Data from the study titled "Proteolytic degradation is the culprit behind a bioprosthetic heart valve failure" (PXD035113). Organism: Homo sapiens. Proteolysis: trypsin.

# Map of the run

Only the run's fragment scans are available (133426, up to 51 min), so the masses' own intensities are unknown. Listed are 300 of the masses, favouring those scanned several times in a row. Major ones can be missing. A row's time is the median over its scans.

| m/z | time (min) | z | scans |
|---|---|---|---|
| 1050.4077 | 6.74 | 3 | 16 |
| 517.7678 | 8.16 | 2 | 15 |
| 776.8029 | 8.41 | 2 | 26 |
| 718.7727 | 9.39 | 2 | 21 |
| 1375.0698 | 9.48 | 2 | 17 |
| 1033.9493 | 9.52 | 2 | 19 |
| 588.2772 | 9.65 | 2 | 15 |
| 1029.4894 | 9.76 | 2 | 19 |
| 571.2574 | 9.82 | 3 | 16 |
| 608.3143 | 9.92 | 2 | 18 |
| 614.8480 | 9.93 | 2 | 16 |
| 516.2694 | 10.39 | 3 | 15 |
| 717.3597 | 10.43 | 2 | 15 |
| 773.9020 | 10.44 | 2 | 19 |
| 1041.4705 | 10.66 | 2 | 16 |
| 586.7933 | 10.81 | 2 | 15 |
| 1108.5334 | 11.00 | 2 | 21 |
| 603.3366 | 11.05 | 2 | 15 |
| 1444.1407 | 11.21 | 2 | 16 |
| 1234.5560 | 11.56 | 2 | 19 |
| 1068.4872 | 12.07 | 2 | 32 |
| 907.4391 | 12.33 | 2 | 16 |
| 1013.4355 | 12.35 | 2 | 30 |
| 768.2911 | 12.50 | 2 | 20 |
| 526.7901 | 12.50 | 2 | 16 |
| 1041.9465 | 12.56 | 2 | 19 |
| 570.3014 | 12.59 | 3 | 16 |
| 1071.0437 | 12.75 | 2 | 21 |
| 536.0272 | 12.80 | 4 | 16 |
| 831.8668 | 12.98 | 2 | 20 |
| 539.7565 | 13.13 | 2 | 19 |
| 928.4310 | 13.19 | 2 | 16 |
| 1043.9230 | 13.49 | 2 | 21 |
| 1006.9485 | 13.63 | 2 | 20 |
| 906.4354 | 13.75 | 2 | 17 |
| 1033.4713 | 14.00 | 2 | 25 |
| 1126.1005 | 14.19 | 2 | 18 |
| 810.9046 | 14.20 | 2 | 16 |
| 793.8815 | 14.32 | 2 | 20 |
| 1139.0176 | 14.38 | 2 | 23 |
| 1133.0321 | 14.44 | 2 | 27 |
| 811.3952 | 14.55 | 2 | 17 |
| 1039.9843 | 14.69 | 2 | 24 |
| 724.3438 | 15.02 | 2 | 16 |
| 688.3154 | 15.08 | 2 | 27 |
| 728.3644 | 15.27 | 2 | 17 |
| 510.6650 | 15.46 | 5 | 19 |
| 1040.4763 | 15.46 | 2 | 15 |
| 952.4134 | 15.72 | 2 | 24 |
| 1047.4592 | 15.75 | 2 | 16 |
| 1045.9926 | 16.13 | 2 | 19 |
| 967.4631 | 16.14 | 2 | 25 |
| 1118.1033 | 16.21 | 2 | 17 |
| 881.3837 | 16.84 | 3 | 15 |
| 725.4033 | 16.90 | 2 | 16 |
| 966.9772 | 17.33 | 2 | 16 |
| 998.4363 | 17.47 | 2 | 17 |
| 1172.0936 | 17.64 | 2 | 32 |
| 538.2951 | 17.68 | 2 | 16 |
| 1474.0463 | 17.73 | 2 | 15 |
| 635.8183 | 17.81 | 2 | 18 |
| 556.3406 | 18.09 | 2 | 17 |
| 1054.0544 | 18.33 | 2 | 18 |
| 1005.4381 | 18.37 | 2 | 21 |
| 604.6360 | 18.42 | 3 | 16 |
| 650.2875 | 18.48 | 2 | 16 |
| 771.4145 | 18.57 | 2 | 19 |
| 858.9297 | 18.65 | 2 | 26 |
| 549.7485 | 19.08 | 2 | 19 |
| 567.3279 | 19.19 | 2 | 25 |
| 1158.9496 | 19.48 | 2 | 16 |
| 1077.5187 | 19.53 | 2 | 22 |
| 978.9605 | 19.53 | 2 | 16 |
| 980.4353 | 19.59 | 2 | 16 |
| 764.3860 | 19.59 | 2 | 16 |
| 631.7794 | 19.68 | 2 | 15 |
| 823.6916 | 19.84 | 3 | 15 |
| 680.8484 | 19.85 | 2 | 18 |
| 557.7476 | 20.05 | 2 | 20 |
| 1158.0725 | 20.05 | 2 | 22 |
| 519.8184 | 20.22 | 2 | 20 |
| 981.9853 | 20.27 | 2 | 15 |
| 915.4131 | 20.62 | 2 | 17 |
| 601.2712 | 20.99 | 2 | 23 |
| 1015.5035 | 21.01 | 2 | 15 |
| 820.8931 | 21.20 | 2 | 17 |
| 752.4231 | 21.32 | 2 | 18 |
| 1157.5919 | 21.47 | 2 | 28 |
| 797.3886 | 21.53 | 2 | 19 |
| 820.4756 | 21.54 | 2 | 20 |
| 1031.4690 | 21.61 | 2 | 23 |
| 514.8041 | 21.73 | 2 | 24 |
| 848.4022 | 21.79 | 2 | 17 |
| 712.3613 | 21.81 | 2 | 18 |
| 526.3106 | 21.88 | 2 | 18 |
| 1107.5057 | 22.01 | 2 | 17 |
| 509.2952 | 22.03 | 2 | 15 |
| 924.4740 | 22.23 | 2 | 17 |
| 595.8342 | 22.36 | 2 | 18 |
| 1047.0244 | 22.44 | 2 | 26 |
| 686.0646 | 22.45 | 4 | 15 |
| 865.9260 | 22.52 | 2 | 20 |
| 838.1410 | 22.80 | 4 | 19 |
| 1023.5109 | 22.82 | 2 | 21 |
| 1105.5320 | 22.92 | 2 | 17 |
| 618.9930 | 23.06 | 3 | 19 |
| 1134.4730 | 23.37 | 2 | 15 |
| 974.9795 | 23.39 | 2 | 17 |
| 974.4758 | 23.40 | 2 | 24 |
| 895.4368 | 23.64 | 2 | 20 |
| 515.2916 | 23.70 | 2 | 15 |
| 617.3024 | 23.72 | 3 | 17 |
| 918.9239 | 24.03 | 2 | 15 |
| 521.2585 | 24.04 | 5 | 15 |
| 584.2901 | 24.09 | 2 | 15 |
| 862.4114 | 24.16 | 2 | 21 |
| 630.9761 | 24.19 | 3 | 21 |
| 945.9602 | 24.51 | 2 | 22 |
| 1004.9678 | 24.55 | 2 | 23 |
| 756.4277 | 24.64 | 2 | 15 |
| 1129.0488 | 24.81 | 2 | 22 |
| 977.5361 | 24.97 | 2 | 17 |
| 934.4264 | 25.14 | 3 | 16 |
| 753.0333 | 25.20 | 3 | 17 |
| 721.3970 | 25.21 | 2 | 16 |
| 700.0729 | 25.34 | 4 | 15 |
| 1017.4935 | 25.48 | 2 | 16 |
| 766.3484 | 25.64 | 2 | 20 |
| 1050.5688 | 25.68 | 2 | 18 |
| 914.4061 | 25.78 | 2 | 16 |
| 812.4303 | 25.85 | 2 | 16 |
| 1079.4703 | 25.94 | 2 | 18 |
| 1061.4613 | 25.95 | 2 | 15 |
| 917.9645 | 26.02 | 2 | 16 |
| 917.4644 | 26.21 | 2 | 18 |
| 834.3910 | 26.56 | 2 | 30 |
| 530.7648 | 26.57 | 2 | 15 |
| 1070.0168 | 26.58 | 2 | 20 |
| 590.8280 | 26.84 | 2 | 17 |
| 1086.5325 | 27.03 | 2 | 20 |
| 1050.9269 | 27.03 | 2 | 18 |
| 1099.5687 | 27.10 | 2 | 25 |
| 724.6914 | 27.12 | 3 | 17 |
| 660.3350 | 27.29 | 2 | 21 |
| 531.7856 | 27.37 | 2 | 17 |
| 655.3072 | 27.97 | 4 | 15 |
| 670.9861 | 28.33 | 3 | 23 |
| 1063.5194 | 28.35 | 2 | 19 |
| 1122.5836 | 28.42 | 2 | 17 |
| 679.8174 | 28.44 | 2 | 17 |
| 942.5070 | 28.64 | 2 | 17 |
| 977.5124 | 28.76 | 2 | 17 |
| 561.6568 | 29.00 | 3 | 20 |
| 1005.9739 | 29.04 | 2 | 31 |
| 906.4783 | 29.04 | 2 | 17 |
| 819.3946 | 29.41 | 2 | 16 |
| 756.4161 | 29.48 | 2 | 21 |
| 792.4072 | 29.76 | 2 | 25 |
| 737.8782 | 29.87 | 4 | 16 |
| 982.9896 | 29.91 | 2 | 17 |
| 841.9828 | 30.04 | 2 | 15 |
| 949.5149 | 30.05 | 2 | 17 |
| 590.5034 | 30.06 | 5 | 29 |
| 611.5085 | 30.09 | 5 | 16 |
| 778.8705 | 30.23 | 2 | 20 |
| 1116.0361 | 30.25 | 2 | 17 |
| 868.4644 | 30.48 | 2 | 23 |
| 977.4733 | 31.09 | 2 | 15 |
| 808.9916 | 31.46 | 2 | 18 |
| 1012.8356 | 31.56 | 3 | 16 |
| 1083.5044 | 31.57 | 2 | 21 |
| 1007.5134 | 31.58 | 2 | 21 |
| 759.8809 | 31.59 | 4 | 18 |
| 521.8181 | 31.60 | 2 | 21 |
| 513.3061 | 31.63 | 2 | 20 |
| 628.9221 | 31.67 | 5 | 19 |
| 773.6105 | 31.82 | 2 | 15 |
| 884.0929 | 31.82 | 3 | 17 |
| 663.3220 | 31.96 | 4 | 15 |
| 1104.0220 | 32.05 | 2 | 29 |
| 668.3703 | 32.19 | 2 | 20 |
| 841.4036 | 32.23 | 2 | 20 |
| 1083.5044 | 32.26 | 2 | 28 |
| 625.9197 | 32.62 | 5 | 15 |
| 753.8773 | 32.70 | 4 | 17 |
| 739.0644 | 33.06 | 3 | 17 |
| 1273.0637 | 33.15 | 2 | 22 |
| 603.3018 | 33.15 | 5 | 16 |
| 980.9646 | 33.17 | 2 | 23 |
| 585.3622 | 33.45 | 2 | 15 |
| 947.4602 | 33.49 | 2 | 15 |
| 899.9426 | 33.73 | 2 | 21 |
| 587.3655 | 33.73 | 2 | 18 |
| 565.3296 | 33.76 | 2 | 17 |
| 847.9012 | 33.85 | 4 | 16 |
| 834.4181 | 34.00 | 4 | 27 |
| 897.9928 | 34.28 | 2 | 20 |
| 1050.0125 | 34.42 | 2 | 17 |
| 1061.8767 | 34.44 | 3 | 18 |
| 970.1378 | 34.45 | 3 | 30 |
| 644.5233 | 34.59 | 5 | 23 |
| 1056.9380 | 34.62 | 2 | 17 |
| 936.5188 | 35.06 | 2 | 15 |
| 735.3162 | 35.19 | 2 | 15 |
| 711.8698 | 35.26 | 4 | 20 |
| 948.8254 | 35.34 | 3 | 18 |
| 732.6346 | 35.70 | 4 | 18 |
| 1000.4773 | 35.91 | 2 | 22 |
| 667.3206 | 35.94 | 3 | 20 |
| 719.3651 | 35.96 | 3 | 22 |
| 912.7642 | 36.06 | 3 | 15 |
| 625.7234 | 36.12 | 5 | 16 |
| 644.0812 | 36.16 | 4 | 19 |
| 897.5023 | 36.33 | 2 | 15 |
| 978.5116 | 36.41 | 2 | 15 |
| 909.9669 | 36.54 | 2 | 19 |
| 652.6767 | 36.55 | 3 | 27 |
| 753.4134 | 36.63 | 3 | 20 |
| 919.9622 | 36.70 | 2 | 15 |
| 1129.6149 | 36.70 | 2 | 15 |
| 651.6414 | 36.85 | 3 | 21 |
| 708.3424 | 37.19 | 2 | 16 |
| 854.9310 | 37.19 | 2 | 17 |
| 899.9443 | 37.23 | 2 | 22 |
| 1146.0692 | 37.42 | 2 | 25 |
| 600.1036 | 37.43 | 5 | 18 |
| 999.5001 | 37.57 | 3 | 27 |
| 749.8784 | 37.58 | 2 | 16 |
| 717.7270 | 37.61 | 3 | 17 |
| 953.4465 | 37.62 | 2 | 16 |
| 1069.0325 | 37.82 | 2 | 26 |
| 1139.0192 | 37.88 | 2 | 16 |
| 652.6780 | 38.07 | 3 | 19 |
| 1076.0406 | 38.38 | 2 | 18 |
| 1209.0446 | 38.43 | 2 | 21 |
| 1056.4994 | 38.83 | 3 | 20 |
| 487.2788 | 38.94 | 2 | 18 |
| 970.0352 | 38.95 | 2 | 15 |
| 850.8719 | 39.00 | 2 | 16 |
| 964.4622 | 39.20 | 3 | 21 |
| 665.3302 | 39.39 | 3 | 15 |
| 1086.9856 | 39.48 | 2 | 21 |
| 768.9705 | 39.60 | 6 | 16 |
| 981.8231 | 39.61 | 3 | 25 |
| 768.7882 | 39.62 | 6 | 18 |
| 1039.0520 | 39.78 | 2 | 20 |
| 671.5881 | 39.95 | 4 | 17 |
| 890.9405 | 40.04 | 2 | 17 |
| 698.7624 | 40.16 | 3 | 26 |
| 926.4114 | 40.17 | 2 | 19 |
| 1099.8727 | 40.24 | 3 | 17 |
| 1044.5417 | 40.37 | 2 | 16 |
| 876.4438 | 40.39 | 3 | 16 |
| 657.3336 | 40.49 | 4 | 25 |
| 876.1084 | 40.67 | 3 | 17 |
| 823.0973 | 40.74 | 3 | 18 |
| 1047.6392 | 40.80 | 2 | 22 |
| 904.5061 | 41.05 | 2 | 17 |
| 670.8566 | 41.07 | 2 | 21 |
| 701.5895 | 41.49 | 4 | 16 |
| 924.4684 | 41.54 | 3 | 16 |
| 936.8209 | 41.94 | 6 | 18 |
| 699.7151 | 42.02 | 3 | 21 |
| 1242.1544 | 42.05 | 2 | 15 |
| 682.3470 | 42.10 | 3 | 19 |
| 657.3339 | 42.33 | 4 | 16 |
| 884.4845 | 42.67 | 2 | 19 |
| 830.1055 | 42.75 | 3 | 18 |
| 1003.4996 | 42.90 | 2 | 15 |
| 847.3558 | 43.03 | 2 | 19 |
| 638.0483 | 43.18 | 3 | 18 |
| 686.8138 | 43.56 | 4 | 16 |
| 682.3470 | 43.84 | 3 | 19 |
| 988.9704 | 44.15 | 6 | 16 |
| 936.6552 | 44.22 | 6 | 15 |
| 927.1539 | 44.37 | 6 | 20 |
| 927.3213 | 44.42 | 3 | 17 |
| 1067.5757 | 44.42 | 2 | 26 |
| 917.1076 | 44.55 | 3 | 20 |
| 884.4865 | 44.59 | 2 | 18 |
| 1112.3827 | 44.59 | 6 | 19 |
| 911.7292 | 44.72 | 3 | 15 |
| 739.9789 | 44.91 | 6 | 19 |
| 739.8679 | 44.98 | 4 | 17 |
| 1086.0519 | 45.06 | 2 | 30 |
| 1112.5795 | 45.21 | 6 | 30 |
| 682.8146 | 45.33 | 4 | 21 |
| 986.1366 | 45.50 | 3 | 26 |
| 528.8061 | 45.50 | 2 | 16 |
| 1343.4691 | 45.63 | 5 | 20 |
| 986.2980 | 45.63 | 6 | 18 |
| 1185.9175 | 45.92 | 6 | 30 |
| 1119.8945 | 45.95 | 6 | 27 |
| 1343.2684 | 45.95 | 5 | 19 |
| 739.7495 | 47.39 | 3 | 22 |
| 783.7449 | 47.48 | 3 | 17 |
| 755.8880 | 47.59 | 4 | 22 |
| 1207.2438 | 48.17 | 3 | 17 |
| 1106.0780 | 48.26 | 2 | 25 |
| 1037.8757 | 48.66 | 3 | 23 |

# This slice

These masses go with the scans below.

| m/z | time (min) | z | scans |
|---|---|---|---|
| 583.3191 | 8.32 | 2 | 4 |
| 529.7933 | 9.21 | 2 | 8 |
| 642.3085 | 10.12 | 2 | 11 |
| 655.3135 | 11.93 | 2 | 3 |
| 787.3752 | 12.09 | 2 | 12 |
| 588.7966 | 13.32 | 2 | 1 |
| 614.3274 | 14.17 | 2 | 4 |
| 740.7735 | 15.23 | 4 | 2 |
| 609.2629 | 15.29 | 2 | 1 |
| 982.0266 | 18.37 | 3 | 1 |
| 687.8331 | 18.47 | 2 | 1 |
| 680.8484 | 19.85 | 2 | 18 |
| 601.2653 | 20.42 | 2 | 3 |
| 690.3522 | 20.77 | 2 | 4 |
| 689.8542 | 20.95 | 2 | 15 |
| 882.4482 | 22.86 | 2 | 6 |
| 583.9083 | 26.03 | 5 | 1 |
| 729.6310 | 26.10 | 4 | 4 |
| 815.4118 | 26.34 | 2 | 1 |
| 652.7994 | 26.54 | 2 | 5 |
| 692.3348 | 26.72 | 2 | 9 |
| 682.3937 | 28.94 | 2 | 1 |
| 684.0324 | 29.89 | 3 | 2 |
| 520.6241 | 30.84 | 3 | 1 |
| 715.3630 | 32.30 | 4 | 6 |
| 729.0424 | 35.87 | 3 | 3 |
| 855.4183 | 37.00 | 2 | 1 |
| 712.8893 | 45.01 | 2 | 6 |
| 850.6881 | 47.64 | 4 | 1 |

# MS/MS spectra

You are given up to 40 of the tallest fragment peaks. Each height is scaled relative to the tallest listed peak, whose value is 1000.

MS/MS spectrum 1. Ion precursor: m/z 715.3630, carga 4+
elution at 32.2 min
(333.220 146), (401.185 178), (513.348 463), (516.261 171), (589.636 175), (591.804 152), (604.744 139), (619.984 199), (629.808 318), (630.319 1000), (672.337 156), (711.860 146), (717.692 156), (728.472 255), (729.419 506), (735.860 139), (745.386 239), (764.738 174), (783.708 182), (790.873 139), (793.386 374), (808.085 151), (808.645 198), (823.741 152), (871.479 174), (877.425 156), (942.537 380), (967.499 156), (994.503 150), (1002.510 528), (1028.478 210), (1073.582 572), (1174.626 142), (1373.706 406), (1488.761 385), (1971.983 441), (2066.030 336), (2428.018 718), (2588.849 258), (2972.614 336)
Matched peaks: 513.348 y4, 729.419 y6, 942.537 y9, 1073.582 y10, 2066.030 y19, 630.319 b5, 793.386 b6, 629.808 b11(2+), 735.860 y13-17(2+)
Best match: KLMEQYGT(-18.01)PNNIDIWMGGVSEPLKR (less likely, 20%); KLMEQYGTPNNID(-18.01)IWMGGVSEPLKR (less likely, 15%); none of these (more likely than not, 65%)
The peaks do not settle the modification site.

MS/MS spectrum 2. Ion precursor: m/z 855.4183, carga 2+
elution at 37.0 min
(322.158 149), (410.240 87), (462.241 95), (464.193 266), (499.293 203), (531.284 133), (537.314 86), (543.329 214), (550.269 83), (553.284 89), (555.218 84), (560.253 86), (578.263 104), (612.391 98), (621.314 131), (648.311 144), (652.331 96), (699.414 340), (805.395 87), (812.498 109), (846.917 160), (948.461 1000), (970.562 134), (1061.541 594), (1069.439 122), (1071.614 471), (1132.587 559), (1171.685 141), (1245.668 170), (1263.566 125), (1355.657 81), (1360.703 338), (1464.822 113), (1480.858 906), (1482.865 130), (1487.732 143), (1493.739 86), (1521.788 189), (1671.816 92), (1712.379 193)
Matched peaks: 543.329 y4, 948.461 y8, 1061.541 y9, 531.284 y9(2+), 1132.587 y10, 1245.668 y11, 1360.703 y12, 578.263 b4, 560.253 b4-18, 322.158 a2, 550.269 a4, 846.917 precursor-17(2+)
Best match: WYN(+0.98)LAIGSTC(+57.02)PWLK (more likely than not, 80%); WYNLAIGSTC(+57.02)PWLK picked at isotope +1 (less likely, 5%)
Either deamidation, or the instrument picked a heavier isotope.

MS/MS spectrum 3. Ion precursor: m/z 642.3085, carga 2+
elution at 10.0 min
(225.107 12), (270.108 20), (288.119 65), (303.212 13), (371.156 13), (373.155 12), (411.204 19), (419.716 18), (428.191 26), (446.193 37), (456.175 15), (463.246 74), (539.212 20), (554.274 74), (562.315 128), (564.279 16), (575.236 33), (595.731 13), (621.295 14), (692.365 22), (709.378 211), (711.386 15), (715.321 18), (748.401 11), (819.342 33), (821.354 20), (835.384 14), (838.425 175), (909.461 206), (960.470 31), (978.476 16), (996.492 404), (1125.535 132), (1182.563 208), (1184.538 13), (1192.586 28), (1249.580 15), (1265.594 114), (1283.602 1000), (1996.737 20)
Matched peaks: 303.212 y2, 463.246 y3, 562.315 y4, 709.378 y5, 838.425 y6, 419.716 y6(2+), 909.461 y7, 996.492 y8, 1125.535 y9, 1182.563 y10, 288.119 b3, 446.193 b5, 575.236 b6, 821.354 b8, 692.365 y5-17, 411.204 y6-17(2+), 978.476 y8-18, 554.274 y9-18(2+), 270.108 b3-18, 1283.602 precursor
Best match: TGESAEFVC(+57.02)KR (almost certain, 99%)

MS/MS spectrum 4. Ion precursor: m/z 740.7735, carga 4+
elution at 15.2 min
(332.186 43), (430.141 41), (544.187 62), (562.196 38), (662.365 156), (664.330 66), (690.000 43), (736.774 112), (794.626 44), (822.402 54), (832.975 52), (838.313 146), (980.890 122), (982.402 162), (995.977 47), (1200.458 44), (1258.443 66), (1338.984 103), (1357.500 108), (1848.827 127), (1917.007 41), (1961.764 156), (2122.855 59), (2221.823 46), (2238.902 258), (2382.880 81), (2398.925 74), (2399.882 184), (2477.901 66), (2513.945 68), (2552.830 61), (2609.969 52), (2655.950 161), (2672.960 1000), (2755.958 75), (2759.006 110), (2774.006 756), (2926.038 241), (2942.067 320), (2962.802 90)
Matched peaks: 662.365 y5, 822.402 y6, 980.890 y14(2+), 838.313 y18(3+), 2672.960 y19, 2774.006 y20, 562.196 b5, 2221.823 y16-17, 2655.950 y19-17, 430.141 b4-18, 544.187 b5-18
Best match: DATC(+57.02)NC(+57.02)DYNC(+57.02)QHYM(+15.99)EC(+57.02)C(+57.02)PDFKR (highly likely, 90%)

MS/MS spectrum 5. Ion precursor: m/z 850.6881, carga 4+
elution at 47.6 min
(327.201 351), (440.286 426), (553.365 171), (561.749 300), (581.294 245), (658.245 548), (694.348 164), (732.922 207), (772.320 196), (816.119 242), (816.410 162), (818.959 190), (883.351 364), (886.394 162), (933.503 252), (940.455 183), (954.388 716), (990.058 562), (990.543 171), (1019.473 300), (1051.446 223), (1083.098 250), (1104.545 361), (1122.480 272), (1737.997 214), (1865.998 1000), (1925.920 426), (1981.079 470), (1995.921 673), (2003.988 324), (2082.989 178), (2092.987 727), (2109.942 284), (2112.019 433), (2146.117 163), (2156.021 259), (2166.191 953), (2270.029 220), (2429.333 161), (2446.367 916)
Matched peaks: no ion series assigned
Best match: no peptide assigned

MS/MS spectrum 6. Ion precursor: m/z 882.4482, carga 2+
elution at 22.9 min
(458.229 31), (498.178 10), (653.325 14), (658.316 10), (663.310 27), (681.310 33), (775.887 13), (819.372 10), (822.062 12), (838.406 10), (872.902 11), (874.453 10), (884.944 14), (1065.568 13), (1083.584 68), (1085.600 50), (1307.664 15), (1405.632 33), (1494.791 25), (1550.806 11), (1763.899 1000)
Matched peaks: 1083.584 y9, 1307.664 y11, 1550.806 y13, 775.887 y13(2+), 681.310 b6, 1405.632 b12, 1065.568 y9-18, 663.310 b6-18
Best match: (+57.02)-GVGWSHPLPQC(+57.02)EIVK (less likely, 35%); none of these (more likely than not, 65%)

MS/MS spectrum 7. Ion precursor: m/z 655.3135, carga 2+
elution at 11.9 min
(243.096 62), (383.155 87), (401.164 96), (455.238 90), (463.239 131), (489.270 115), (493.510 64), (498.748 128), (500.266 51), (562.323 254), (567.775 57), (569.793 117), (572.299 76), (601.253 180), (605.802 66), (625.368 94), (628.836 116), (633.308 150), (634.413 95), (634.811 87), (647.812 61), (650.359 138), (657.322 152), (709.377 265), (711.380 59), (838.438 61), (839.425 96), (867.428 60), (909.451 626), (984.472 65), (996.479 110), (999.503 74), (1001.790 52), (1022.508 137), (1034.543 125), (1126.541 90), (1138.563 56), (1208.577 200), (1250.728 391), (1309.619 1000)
Against scan 3, the neutral mass is about 26.01 Da heavier. Shared peaks include that scan's y3, y4, y5, y6, y7 and y8. Moved by the same mass: that scan's b6 to 601.253.
Matched peaks: 463.239 y3, 562.323 y4, 709.377 y5, 838.438 y6, 909.451 y7, 455.238 y7(2+), 996.479 y8, 498.748 y8(2+), 401.164 b4, 601.253 b6, 383.155 b4-18, 1309.619 precursor
Best match: (+26.02)-TGESAEFVC(+57.02)KR (more likely than not, 70%); none of these (less likely, 30%)

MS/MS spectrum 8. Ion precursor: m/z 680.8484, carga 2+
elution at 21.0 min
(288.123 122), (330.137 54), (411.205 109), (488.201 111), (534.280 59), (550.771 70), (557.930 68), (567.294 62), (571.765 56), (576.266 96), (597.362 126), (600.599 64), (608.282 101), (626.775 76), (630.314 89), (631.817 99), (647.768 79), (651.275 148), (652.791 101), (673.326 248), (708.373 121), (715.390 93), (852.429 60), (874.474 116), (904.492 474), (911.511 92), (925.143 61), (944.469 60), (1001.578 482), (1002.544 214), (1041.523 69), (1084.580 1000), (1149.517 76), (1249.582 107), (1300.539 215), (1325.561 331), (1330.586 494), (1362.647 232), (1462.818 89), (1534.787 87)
Matched peaks: 708.373 y6, 904.492 y8, 1084.580 y10, 852.429 b8, 534.280 y10-17(2+)
Best match: EFT(-18.01)PPVQAAYQK (less likely, 35%); none of these (more likely than not, 65%)

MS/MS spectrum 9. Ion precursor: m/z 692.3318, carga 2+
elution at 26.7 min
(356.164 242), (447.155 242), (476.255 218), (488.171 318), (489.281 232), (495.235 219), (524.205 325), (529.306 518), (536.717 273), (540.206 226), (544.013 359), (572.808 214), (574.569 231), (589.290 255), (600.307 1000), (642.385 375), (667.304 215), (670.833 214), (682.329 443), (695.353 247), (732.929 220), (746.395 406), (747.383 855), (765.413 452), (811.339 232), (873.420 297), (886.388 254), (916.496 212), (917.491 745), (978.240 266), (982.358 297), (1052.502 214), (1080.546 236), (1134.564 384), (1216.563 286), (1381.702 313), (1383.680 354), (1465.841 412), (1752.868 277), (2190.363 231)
Matched peaks: 489.281 y4, 600.307 y5, 747.383 y6, 917.491 y8, 1080.546 y9, 524.205 b5, 589.290 y10-18(2+)
Best match: STDYGIFQ(-17.03)INSR (more likely than not, 70%); none of these (less likely, 30%)

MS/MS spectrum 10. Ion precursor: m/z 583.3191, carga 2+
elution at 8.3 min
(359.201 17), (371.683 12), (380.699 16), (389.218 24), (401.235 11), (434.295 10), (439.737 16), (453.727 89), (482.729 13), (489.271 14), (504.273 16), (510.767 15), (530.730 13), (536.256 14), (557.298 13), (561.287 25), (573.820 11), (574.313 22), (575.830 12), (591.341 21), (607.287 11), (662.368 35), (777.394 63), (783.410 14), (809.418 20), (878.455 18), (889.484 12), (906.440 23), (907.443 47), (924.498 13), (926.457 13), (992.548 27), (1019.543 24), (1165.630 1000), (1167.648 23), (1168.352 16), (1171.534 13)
Matched peaks: 504.273 y4, 809.418 y7, 591.341 b5, 662.368 b6, 777.394 b7, 906.440 b8, 453.727 b8(2+), 1019.543 b9, 557.298 y5-18, 878.455 a8, 574.313 precursor-18(2+), 1165.630 precursor
Best match: SLRPHADELK (almost certain, 99%)

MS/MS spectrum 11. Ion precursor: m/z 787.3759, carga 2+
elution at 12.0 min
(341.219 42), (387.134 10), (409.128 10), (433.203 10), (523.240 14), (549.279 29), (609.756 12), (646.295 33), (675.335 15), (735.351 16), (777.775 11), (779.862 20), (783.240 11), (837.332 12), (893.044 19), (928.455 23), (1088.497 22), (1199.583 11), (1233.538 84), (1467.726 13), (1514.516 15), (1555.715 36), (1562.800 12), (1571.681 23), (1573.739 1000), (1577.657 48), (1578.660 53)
Matched peaks: 341.219 y3, 928.455 y8, 1199.583 y10, 646.295 b5, 1233.538 b10, 1573.739 precursor
Best match: ITC(+57.02)RN(+0.98)GQWSEPPK (about even, 40%); none of these (about even, 60%)

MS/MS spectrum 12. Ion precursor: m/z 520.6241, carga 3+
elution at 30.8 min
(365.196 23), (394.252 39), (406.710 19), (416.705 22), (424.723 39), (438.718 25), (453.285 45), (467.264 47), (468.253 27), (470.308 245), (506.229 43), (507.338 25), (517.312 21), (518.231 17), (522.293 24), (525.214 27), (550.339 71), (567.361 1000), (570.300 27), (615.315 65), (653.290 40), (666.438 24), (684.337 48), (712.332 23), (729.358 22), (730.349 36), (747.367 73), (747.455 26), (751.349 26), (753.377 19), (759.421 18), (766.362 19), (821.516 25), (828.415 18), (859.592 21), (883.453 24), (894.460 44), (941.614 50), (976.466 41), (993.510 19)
Matched peaks: 470.308 y4, 567.361 y5, 747.367 b6, 993.510 b8, 453.285 y4-17, 550.339 y5-17, 467.264 b4-18, 615.315 b5-17, 729.358 b6-18, 438.718 b7-18(2+)
Best match: QLKDFDFVPPVVR (highly likely, 90%)

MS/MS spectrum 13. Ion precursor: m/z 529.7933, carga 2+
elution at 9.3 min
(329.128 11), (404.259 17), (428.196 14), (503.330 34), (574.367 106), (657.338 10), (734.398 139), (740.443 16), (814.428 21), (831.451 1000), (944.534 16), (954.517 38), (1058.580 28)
Matched peaks: 404.259 y3, 503.330 y4, 574.367 y5, 734.398 y6, 831.451 y7, 944.534 y8, 814.428 y7-17, 1058.580 precursor, 329.128 internal PC(+57.02)A, 428.196 internal PC(+57.02)AV, 657.338 internal PC(+57.02)AVTK
Best match: NIPC(+57.02)AVTKR (almost certain, 99%)

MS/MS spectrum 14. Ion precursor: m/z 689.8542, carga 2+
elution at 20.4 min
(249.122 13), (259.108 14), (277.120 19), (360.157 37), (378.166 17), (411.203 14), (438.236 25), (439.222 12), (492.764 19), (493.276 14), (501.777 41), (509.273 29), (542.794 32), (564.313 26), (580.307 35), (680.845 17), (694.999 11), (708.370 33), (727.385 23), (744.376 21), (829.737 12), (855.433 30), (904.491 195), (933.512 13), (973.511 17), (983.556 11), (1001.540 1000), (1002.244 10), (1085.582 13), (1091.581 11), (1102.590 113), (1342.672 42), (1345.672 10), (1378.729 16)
Matched peaks: 438.236 y3, 509.273 y4, 580.307 y5, 708.370 y6, 904.491 y8, 1001.540 y9, 1102.590 y10, 277.120 b2, 378.166 b3, 492.764 y9-17(2+), 542.794 y10-18(2+), 259.108 b2-18, 360.157 b3-18, 249.122 a2, 680.845 precursor-18(2+), 493.276 internal PPVQA, 564.313 internal PPVQAA
Best match: EFTPPVQAAYQK (almost certain, 99%)

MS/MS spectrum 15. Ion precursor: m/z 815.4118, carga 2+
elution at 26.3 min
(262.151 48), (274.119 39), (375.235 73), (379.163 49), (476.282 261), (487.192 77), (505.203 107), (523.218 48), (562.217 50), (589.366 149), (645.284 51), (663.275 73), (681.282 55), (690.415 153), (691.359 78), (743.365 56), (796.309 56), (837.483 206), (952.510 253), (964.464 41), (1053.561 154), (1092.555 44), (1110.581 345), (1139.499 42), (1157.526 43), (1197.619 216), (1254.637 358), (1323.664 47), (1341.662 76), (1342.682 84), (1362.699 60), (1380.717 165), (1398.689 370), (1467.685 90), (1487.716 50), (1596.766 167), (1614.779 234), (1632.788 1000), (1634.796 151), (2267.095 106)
Matched peaks: 262.151 y2, 375.235 y3, 476.282 y4, 589.366 y5, 690.415 y6, 379.163 b4, 274.119 b3-18
Best match: FSGSTSGNTTTLTISR (highly likely, 90%)

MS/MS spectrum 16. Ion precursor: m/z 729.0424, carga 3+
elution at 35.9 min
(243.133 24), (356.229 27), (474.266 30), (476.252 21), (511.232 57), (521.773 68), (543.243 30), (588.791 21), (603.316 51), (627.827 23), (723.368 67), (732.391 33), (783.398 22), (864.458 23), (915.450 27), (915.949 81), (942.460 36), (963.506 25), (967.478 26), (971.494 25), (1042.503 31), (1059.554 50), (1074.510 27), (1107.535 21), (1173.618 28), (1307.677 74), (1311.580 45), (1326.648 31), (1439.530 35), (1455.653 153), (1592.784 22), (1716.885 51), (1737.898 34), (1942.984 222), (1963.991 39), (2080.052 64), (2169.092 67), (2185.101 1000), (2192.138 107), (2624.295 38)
Matched peaks: 474.266 y4, 603.316 y5, 1059.554 y9, 915.450 y16(2+), 1942.984 y17, 356.229 b3, 942.460 b8, 627.827 b11(2+), 1042.503 y9-17, 521.773 y9-17(2+), 783.398 b14-17(2+), 723.368 precursor-17(3+)
Best match: NKLNDLEDALQQ(+0.98)AKEDLAR (more likely than not, 70%); NKLNDLEDALQ(+0.98)QAKEDLAR (less likely, 10%); none of these (less likely, 20%)
The peaks do not settle the modification site.

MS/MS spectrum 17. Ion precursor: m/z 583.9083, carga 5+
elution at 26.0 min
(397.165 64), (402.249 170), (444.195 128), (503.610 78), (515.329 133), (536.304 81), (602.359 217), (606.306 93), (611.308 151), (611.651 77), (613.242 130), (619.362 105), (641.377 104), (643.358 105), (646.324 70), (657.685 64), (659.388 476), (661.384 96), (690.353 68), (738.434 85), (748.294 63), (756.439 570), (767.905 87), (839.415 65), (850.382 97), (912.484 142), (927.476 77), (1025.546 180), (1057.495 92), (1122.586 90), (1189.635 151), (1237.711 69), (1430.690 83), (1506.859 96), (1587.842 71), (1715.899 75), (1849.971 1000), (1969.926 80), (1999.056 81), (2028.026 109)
Matched peaks: 402.249 y3, 515.329 y4, 602.359 y5, 659.388 y6, 756.439 y7, 661.384 b6, 912.484 b8, 1025.546 b9, 1237.711 b11, 619.362 b11(2+), 767.905 b13(2+), 1849.971 b16, 641.377 y6-18, 738.434 y7-18, 643.358 b6-18, 397.165 internal VC(+57.02)H
Best match: KGPLQHHNLLVC(+57.02)HVTDFYPGSIQVR (highly likely, 90%)

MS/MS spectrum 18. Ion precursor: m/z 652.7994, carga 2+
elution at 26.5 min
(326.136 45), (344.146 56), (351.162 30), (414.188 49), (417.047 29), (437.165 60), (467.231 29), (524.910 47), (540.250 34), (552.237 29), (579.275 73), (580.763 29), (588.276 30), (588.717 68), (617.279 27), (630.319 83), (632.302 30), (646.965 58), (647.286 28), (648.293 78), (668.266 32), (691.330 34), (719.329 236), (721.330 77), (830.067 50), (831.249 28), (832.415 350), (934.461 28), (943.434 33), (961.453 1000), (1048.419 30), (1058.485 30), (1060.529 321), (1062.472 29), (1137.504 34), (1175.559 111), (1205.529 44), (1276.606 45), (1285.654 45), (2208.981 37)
Matched peaks: no ion series assigned
Best match: no confident match

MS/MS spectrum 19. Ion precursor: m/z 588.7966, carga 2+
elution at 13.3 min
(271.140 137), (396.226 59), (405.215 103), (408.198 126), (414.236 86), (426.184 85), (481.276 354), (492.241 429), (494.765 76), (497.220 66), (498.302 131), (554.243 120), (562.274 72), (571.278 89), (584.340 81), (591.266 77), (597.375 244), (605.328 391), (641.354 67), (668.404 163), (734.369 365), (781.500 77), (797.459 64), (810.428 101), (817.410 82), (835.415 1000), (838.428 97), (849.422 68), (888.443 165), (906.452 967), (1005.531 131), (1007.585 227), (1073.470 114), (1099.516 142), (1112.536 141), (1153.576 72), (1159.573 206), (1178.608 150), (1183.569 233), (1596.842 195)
Matched peaks: 492.241 y4, 605.328 y5, 734.369 y6, 835.415 y7, 906.452 y8, 1005.531 y9, 271.140 b3, 817.410 y7-18, 888.443 y8-18
Best match: GNVATEISTER (almost certain, 99%)

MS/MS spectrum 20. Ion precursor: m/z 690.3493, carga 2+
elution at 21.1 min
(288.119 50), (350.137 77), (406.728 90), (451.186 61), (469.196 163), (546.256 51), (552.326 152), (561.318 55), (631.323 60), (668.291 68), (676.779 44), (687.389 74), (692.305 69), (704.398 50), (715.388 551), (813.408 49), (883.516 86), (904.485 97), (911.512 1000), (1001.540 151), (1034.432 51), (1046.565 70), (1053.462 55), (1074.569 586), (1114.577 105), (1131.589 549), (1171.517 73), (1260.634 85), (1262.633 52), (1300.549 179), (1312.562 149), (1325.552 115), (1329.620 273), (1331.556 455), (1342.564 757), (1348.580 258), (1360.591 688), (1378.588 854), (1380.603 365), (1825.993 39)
Matched peaks: 469.196 y4, 552.326 b5, 715.388 b6, 406.728 b7(2+), 911.512 b8, 1074.569 b9, 1131.589 b10, 1260.634 b11, 288.119 y3-18, 451.186 y4-18, 1114.577 b10-17, 687.389 a6, 883.516 a8, 350.137 internal YGE, 546.256 internal PVYGE
Best match: RPALNYPVYGET (almost certain, 99%)

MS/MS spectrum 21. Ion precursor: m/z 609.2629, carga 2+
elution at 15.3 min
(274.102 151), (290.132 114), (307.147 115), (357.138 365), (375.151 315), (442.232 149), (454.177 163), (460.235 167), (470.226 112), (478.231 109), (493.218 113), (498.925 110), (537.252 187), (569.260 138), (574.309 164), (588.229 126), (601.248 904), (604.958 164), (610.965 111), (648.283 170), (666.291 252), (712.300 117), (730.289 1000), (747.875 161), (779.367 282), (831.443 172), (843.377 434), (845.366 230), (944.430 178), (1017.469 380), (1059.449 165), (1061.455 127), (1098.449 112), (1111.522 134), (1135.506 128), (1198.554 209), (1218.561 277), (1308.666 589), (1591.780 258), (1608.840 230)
Matched peaks: 307.147 y2, 454.177 y3, 601.248 y4, 730.289 y5, 843.377 y6, 944.430 y7, 1059.449 y8, 274.102 b3, 375.151 b4, 537.252 y4-64, 666.291 y5-64, 1098.449 y9-18, 357.138 b4-18, 470.226 b5-18
Best match: TGDTIEFM(+15.99)C(+57.02)K (almost certain, 99%)

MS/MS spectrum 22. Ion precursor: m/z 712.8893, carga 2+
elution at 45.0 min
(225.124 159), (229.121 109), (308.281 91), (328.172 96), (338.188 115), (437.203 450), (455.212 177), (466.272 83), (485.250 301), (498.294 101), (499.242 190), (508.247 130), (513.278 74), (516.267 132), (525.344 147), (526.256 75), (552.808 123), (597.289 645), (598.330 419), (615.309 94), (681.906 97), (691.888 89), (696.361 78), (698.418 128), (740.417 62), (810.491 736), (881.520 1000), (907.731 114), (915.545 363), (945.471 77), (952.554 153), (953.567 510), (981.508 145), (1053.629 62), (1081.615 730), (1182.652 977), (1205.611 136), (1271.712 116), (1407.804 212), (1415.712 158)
Matched peaks: 338.188 y2, 485.250 y3, 598.330 y4, 810.491 y6, 881.520 y7, 952.554 y8, 1081.615 y9, 1182.652 y10, 615.309 b6, 225.124 b2-18, 455.212 b4-18, 526.256 b5-18, 597.289 b6-18, 696.361 b7-18
Best match: EITEAAVLLFYR (highly likely, 90%)

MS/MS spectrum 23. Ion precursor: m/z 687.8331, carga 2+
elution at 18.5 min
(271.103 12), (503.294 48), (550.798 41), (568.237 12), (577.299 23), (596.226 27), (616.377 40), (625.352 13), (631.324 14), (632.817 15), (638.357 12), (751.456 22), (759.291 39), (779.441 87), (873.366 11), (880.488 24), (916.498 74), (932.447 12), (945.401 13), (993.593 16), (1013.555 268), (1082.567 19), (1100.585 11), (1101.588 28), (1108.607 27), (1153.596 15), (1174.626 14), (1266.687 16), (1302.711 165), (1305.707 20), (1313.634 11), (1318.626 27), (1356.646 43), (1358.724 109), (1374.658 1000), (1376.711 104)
Matched peaks: 503.294 y4, 616.377 y5, 779.441 y6, 916.498 y7, 1013.555 y8, 1100.585 y9, 550.798 y9(2+), 596.226 b6, 759.291 b7, 1082.567 y9-18, 1374.658 precursor
Best match: GGC(+57.02)SPHYILNTR (almost certain, 99%)

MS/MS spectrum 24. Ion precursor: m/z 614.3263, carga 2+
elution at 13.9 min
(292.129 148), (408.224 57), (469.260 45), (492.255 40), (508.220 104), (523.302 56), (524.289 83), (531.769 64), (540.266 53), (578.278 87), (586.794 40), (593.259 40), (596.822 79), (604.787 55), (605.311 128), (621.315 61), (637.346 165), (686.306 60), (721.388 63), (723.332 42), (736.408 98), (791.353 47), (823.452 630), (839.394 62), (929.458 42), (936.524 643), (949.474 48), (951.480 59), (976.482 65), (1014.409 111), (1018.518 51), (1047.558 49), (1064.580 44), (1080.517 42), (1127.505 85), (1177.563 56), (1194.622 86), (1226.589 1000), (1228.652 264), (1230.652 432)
Matched peaks: 523.302 y3, 637.346 y4, 736.408 y5, 823.452 y6, 936.524 y7, 1064.580 y8, 292.129 b2, 492.255 b4, 1047.558 y8-17, 524.289 y8-17(2+), 605.311 precursor-18(2+)
Best match: YQISVNK(+57.02)YR (more likely than not, 70%); none of these (less likely, 30%)

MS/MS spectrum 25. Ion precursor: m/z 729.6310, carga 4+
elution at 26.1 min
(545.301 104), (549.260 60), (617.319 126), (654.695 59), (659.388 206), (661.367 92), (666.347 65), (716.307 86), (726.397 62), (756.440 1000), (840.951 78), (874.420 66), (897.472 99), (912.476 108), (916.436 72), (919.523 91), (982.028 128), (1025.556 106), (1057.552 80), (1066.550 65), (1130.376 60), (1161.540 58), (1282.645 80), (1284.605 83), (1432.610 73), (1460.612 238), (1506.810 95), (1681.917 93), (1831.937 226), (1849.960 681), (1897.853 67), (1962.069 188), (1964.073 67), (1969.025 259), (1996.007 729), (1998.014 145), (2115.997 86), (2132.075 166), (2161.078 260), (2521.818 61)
The same neutral mass as scan 17, in a different charge state and at about the same time. Shared peaks include scan 17's b8, b9, b16, y6 and y7.
Matched peaks: 659.388 y6, 756.440 y7, 1066.550 y9, 1282.645 y11, 661.367 b6, 912.476 b8, 1025.556 b9, 545.301 b14(3+), 1849.960 b16, 617.319 b16(3+), 666.347 b17(3+), 1831.937 b16-18
Best match: KGPLQHHNLLVC(+57.02)HVTDFYPGSIQVR (highly likely, 90%)

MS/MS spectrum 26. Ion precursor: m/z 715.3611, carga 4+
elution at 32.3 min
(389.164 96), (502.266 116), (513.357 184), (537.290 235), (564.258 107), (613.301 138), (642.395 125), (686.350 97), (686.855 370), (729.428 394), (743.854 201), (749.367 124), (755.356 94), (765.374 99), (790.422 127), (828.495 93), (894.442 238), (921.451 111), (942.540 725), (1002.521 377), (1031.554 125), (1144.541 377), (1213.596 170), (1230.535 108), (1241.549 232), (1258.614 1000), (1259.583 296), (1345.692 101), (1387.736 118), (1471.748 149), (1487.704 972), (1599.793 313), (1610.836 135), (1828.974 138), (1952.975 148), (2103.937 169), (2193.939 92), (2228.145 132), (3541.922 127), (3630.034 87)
Matched peaks: 513.357 y4, 642.395 y5, 729.428 y6, 828.495 y7, 942.540 y9, 537.290 y10(2+), 1828.974 y16, 502.266 b4, 1144.541 b10, 686.350 b12(2+), 743.854 b13(2+), 1599.793 b14, 613.301 b5-17, 564.258 b10-17(2+), 1241.549 b11-17
Best match: KLMEQYGT(-18.01)PNNIDIWMGGVSEPLKR (more likely than not, 75%); KLMEQYGTPNNID(-18.01)IWMGGVSEPLKR (less likely, 5%); none of these (less likely, 20%)
The peaks do not settle the modification site.

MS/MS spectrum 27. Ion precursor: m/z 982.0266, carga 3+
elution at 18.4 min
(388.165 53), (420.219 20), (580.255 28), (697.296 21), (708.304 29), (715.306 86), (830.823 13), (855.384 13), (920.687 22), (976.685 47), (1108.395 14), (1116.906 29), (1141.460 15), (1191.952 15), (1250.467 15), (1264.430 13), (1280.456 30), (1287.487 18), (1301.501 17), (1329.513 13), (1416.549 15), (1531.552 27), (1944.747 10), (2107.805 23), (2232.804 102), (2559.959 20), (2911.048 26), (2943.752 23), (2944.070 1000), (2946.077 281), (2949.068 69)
Matched peaks: 1944.747 y14, 2107.805 y15, 1191.952 y17(2+), 2944.070 precursor
Best match: DATC(+57.02)NC(+57.02)DYNC(+57.02)QHYMEC(+57.02)C(+57.02)PDFKR (about even, 60%); none of these (about even, 40%)

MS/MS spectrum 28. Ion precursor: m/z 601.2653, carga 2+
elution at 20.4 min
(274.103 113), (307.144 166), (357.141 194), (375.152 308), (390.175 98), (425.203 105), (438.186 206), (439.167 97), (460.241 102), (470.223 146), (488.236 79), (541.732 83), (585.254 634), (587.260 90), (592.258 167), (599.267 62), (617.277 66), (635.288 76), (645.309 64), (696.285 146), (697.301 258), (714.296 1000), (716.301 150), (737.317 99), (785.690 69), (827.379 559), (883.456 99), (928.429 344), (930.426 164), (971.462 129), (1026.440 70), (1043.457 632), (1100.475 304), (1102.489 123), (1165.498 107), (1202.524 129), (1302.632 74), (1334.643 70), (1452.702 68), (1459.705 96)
Compared with scan 21, this peptide measures about 16.00 Da lighter. Shared peaks include scan 21's b3, b4 and y2. Moved by the same mass: that scan's y3 to 438.186, y4 to 585.254, y5 to 714.296, y6 to 827.379, y7 to 928.429.
Matched peaks: 307.144 y2, 438.186 y3, 585.254 y4, 714.296 y5, 827.379 y6, 928.429 y7, 1043.457 y8, 1100.475 y9, 274.103 b3, 375.152 b4, 488.236 b5, 617.277 b6, 696.285 y5-18, 541.732 y9-18(2+), 357.141 b4-18, 470.223 b5-18, 599.267 b6-18, 460.241 a5, 592.258 precursor-18(2+)
Best match: TGDTIEFMC(+57.02)K (almost certain, 99%)

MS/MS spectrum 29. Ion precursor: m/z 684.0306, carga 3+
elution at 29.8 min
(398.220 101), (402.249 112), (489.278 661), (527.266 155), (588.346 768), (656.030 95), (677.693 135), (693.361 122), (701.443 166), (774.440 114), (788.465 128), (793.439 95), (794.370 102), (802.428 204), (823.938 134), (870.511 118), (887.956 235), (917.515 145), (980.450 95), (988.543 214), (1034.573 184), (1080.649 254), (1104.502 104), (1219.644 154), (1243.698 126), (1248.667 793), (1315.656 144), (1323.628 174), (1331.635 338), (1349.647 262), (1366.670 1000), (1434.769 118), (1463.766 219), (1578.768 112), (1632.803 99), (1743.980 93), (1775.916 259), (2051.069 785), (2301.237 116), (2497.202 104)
Matched peaks: 402.249 y4, 489.278 y5, 588.346 y6, 701.443 y7, 788.465 y8, 917.515 y9, 988.543 y10, 1248.667 y12, 693.361 y13(2+), 887.956 y16(2+), 802.428 b6, 1349.647 b11, 1331.635 b11-18, 398.220 internal LFH, 527.266 internal ELFH
Best match: FKELFHPYAESLVSGIGR (almost certain, 99%)

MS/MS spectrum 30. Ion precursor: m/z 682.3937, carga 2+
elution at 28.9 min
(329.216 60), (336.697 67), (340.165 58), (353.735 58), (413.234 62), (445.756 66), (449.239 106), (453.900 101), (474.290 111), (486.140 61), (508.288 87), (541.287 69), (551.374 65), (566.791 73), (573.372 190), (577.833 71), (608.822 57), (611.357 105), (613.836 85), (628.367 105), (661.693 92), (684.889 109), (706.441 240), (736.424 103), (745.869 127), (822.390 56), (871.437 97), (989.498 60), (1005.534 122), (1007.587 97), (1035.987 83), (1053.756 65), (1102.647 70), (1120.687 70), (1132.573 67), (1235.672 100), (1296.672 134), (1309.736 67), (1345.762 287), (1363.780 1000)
Matched peaks: 474.290 y4, 573.372 y5, 736.424 y6, 1007.587 y9, 1235.672 y11, 628.367 b6, 445.756 b8(2+), 1005.534 b9, 1102.647 y10-18, 329.216 a3, 1363.780 precursor
Best match: KDLATVYVDVLK (almost certain, 99%)

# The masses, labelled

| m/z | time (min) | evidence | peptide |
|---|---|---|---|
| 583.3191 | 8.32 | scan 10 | SLRPHADELK |
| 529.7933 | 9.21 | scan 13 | NIPC(+57.02)AVTKR |
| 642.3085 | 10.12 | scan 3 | TGESAEFVC(+57.02)KR |
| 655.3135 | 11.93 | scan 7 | (+26.02)-TGESAEFVC(+57.02)KR (uncertain) |
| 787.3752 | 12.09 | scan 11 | ITC(+57.02)RN(+0.98)GQWSEPPK (only a guess) |
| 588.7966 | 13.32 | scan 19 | GNVATEISTER |
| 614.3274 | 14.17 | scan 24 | YQISVNK(+57.02)YR (uncertain) |
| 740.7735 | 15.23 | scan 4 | DATC(+57.02)NC(+57.02)DYNC(+57.02)QHYM(+15.99)EC(+57.02)C(+57.02)PDFKR |
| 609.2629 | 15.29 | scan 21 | TGDTIEFM(+15.99)C(+57.02)K |
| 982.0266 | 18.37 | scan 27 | DATC(+57.02)NC(+57.02)DYNC(+57.02)QHYMEC(+57.02)C(+57.02)PDFKR (uncertain) |
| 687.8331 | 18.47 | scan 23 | GGC(+57.02)SPHYILNTR |
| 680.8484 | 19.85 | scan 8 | EFT(-18.01)PPVQAAYQK (only a guess) |
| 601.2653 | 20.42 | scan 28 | TGDTIEFMC(+57.02)K |
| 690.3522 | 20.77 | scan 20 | RPALNYPVYGET |
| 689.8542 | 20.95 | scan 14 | EFTPPVQAAYQK |
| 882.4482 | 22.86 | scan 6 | (+57.02)-GVGWSHPLPQC(+57.02)EIVK (only a guess) |
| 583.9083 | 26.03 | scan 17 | KGPLQHHNLLVC(+57.02)HVTDFYPGSIQVR |
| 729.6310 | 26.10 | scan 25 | KGPLQHHNLLVC(+57.02)HVTDFYPGSIQVR |
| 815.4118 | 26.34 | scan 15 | FSGSTSGNTTTLTISR |
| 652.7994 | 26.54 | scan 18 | not assigned |
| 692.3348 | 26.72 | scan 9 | STDYGIFQ(-17.03)INSR (uncertain) |
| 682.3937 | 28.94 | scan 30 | KDLATVYVDVLK |
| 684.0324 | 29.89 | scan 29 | FKELFHPYAESLVSGIGR |
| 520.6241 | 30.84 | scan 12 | QLKDFDFVPPVVR |
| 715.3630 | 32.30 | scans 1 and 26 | KLMEQYGT(-18.01)PNNIDIWMGGVSEPLKR (uncertain) |
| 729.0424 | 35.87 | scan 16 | NKLNDLEDALQQ(+0.98)AKEDLAR (uncertain) |
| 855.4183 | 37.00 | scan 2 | WYN(+0.98)LAIGSTC(+57.02)PWLK (uncertain) |
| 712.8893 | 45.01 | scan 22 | EITEAAVLLFYR |
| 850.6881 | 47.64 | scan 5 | not assigned |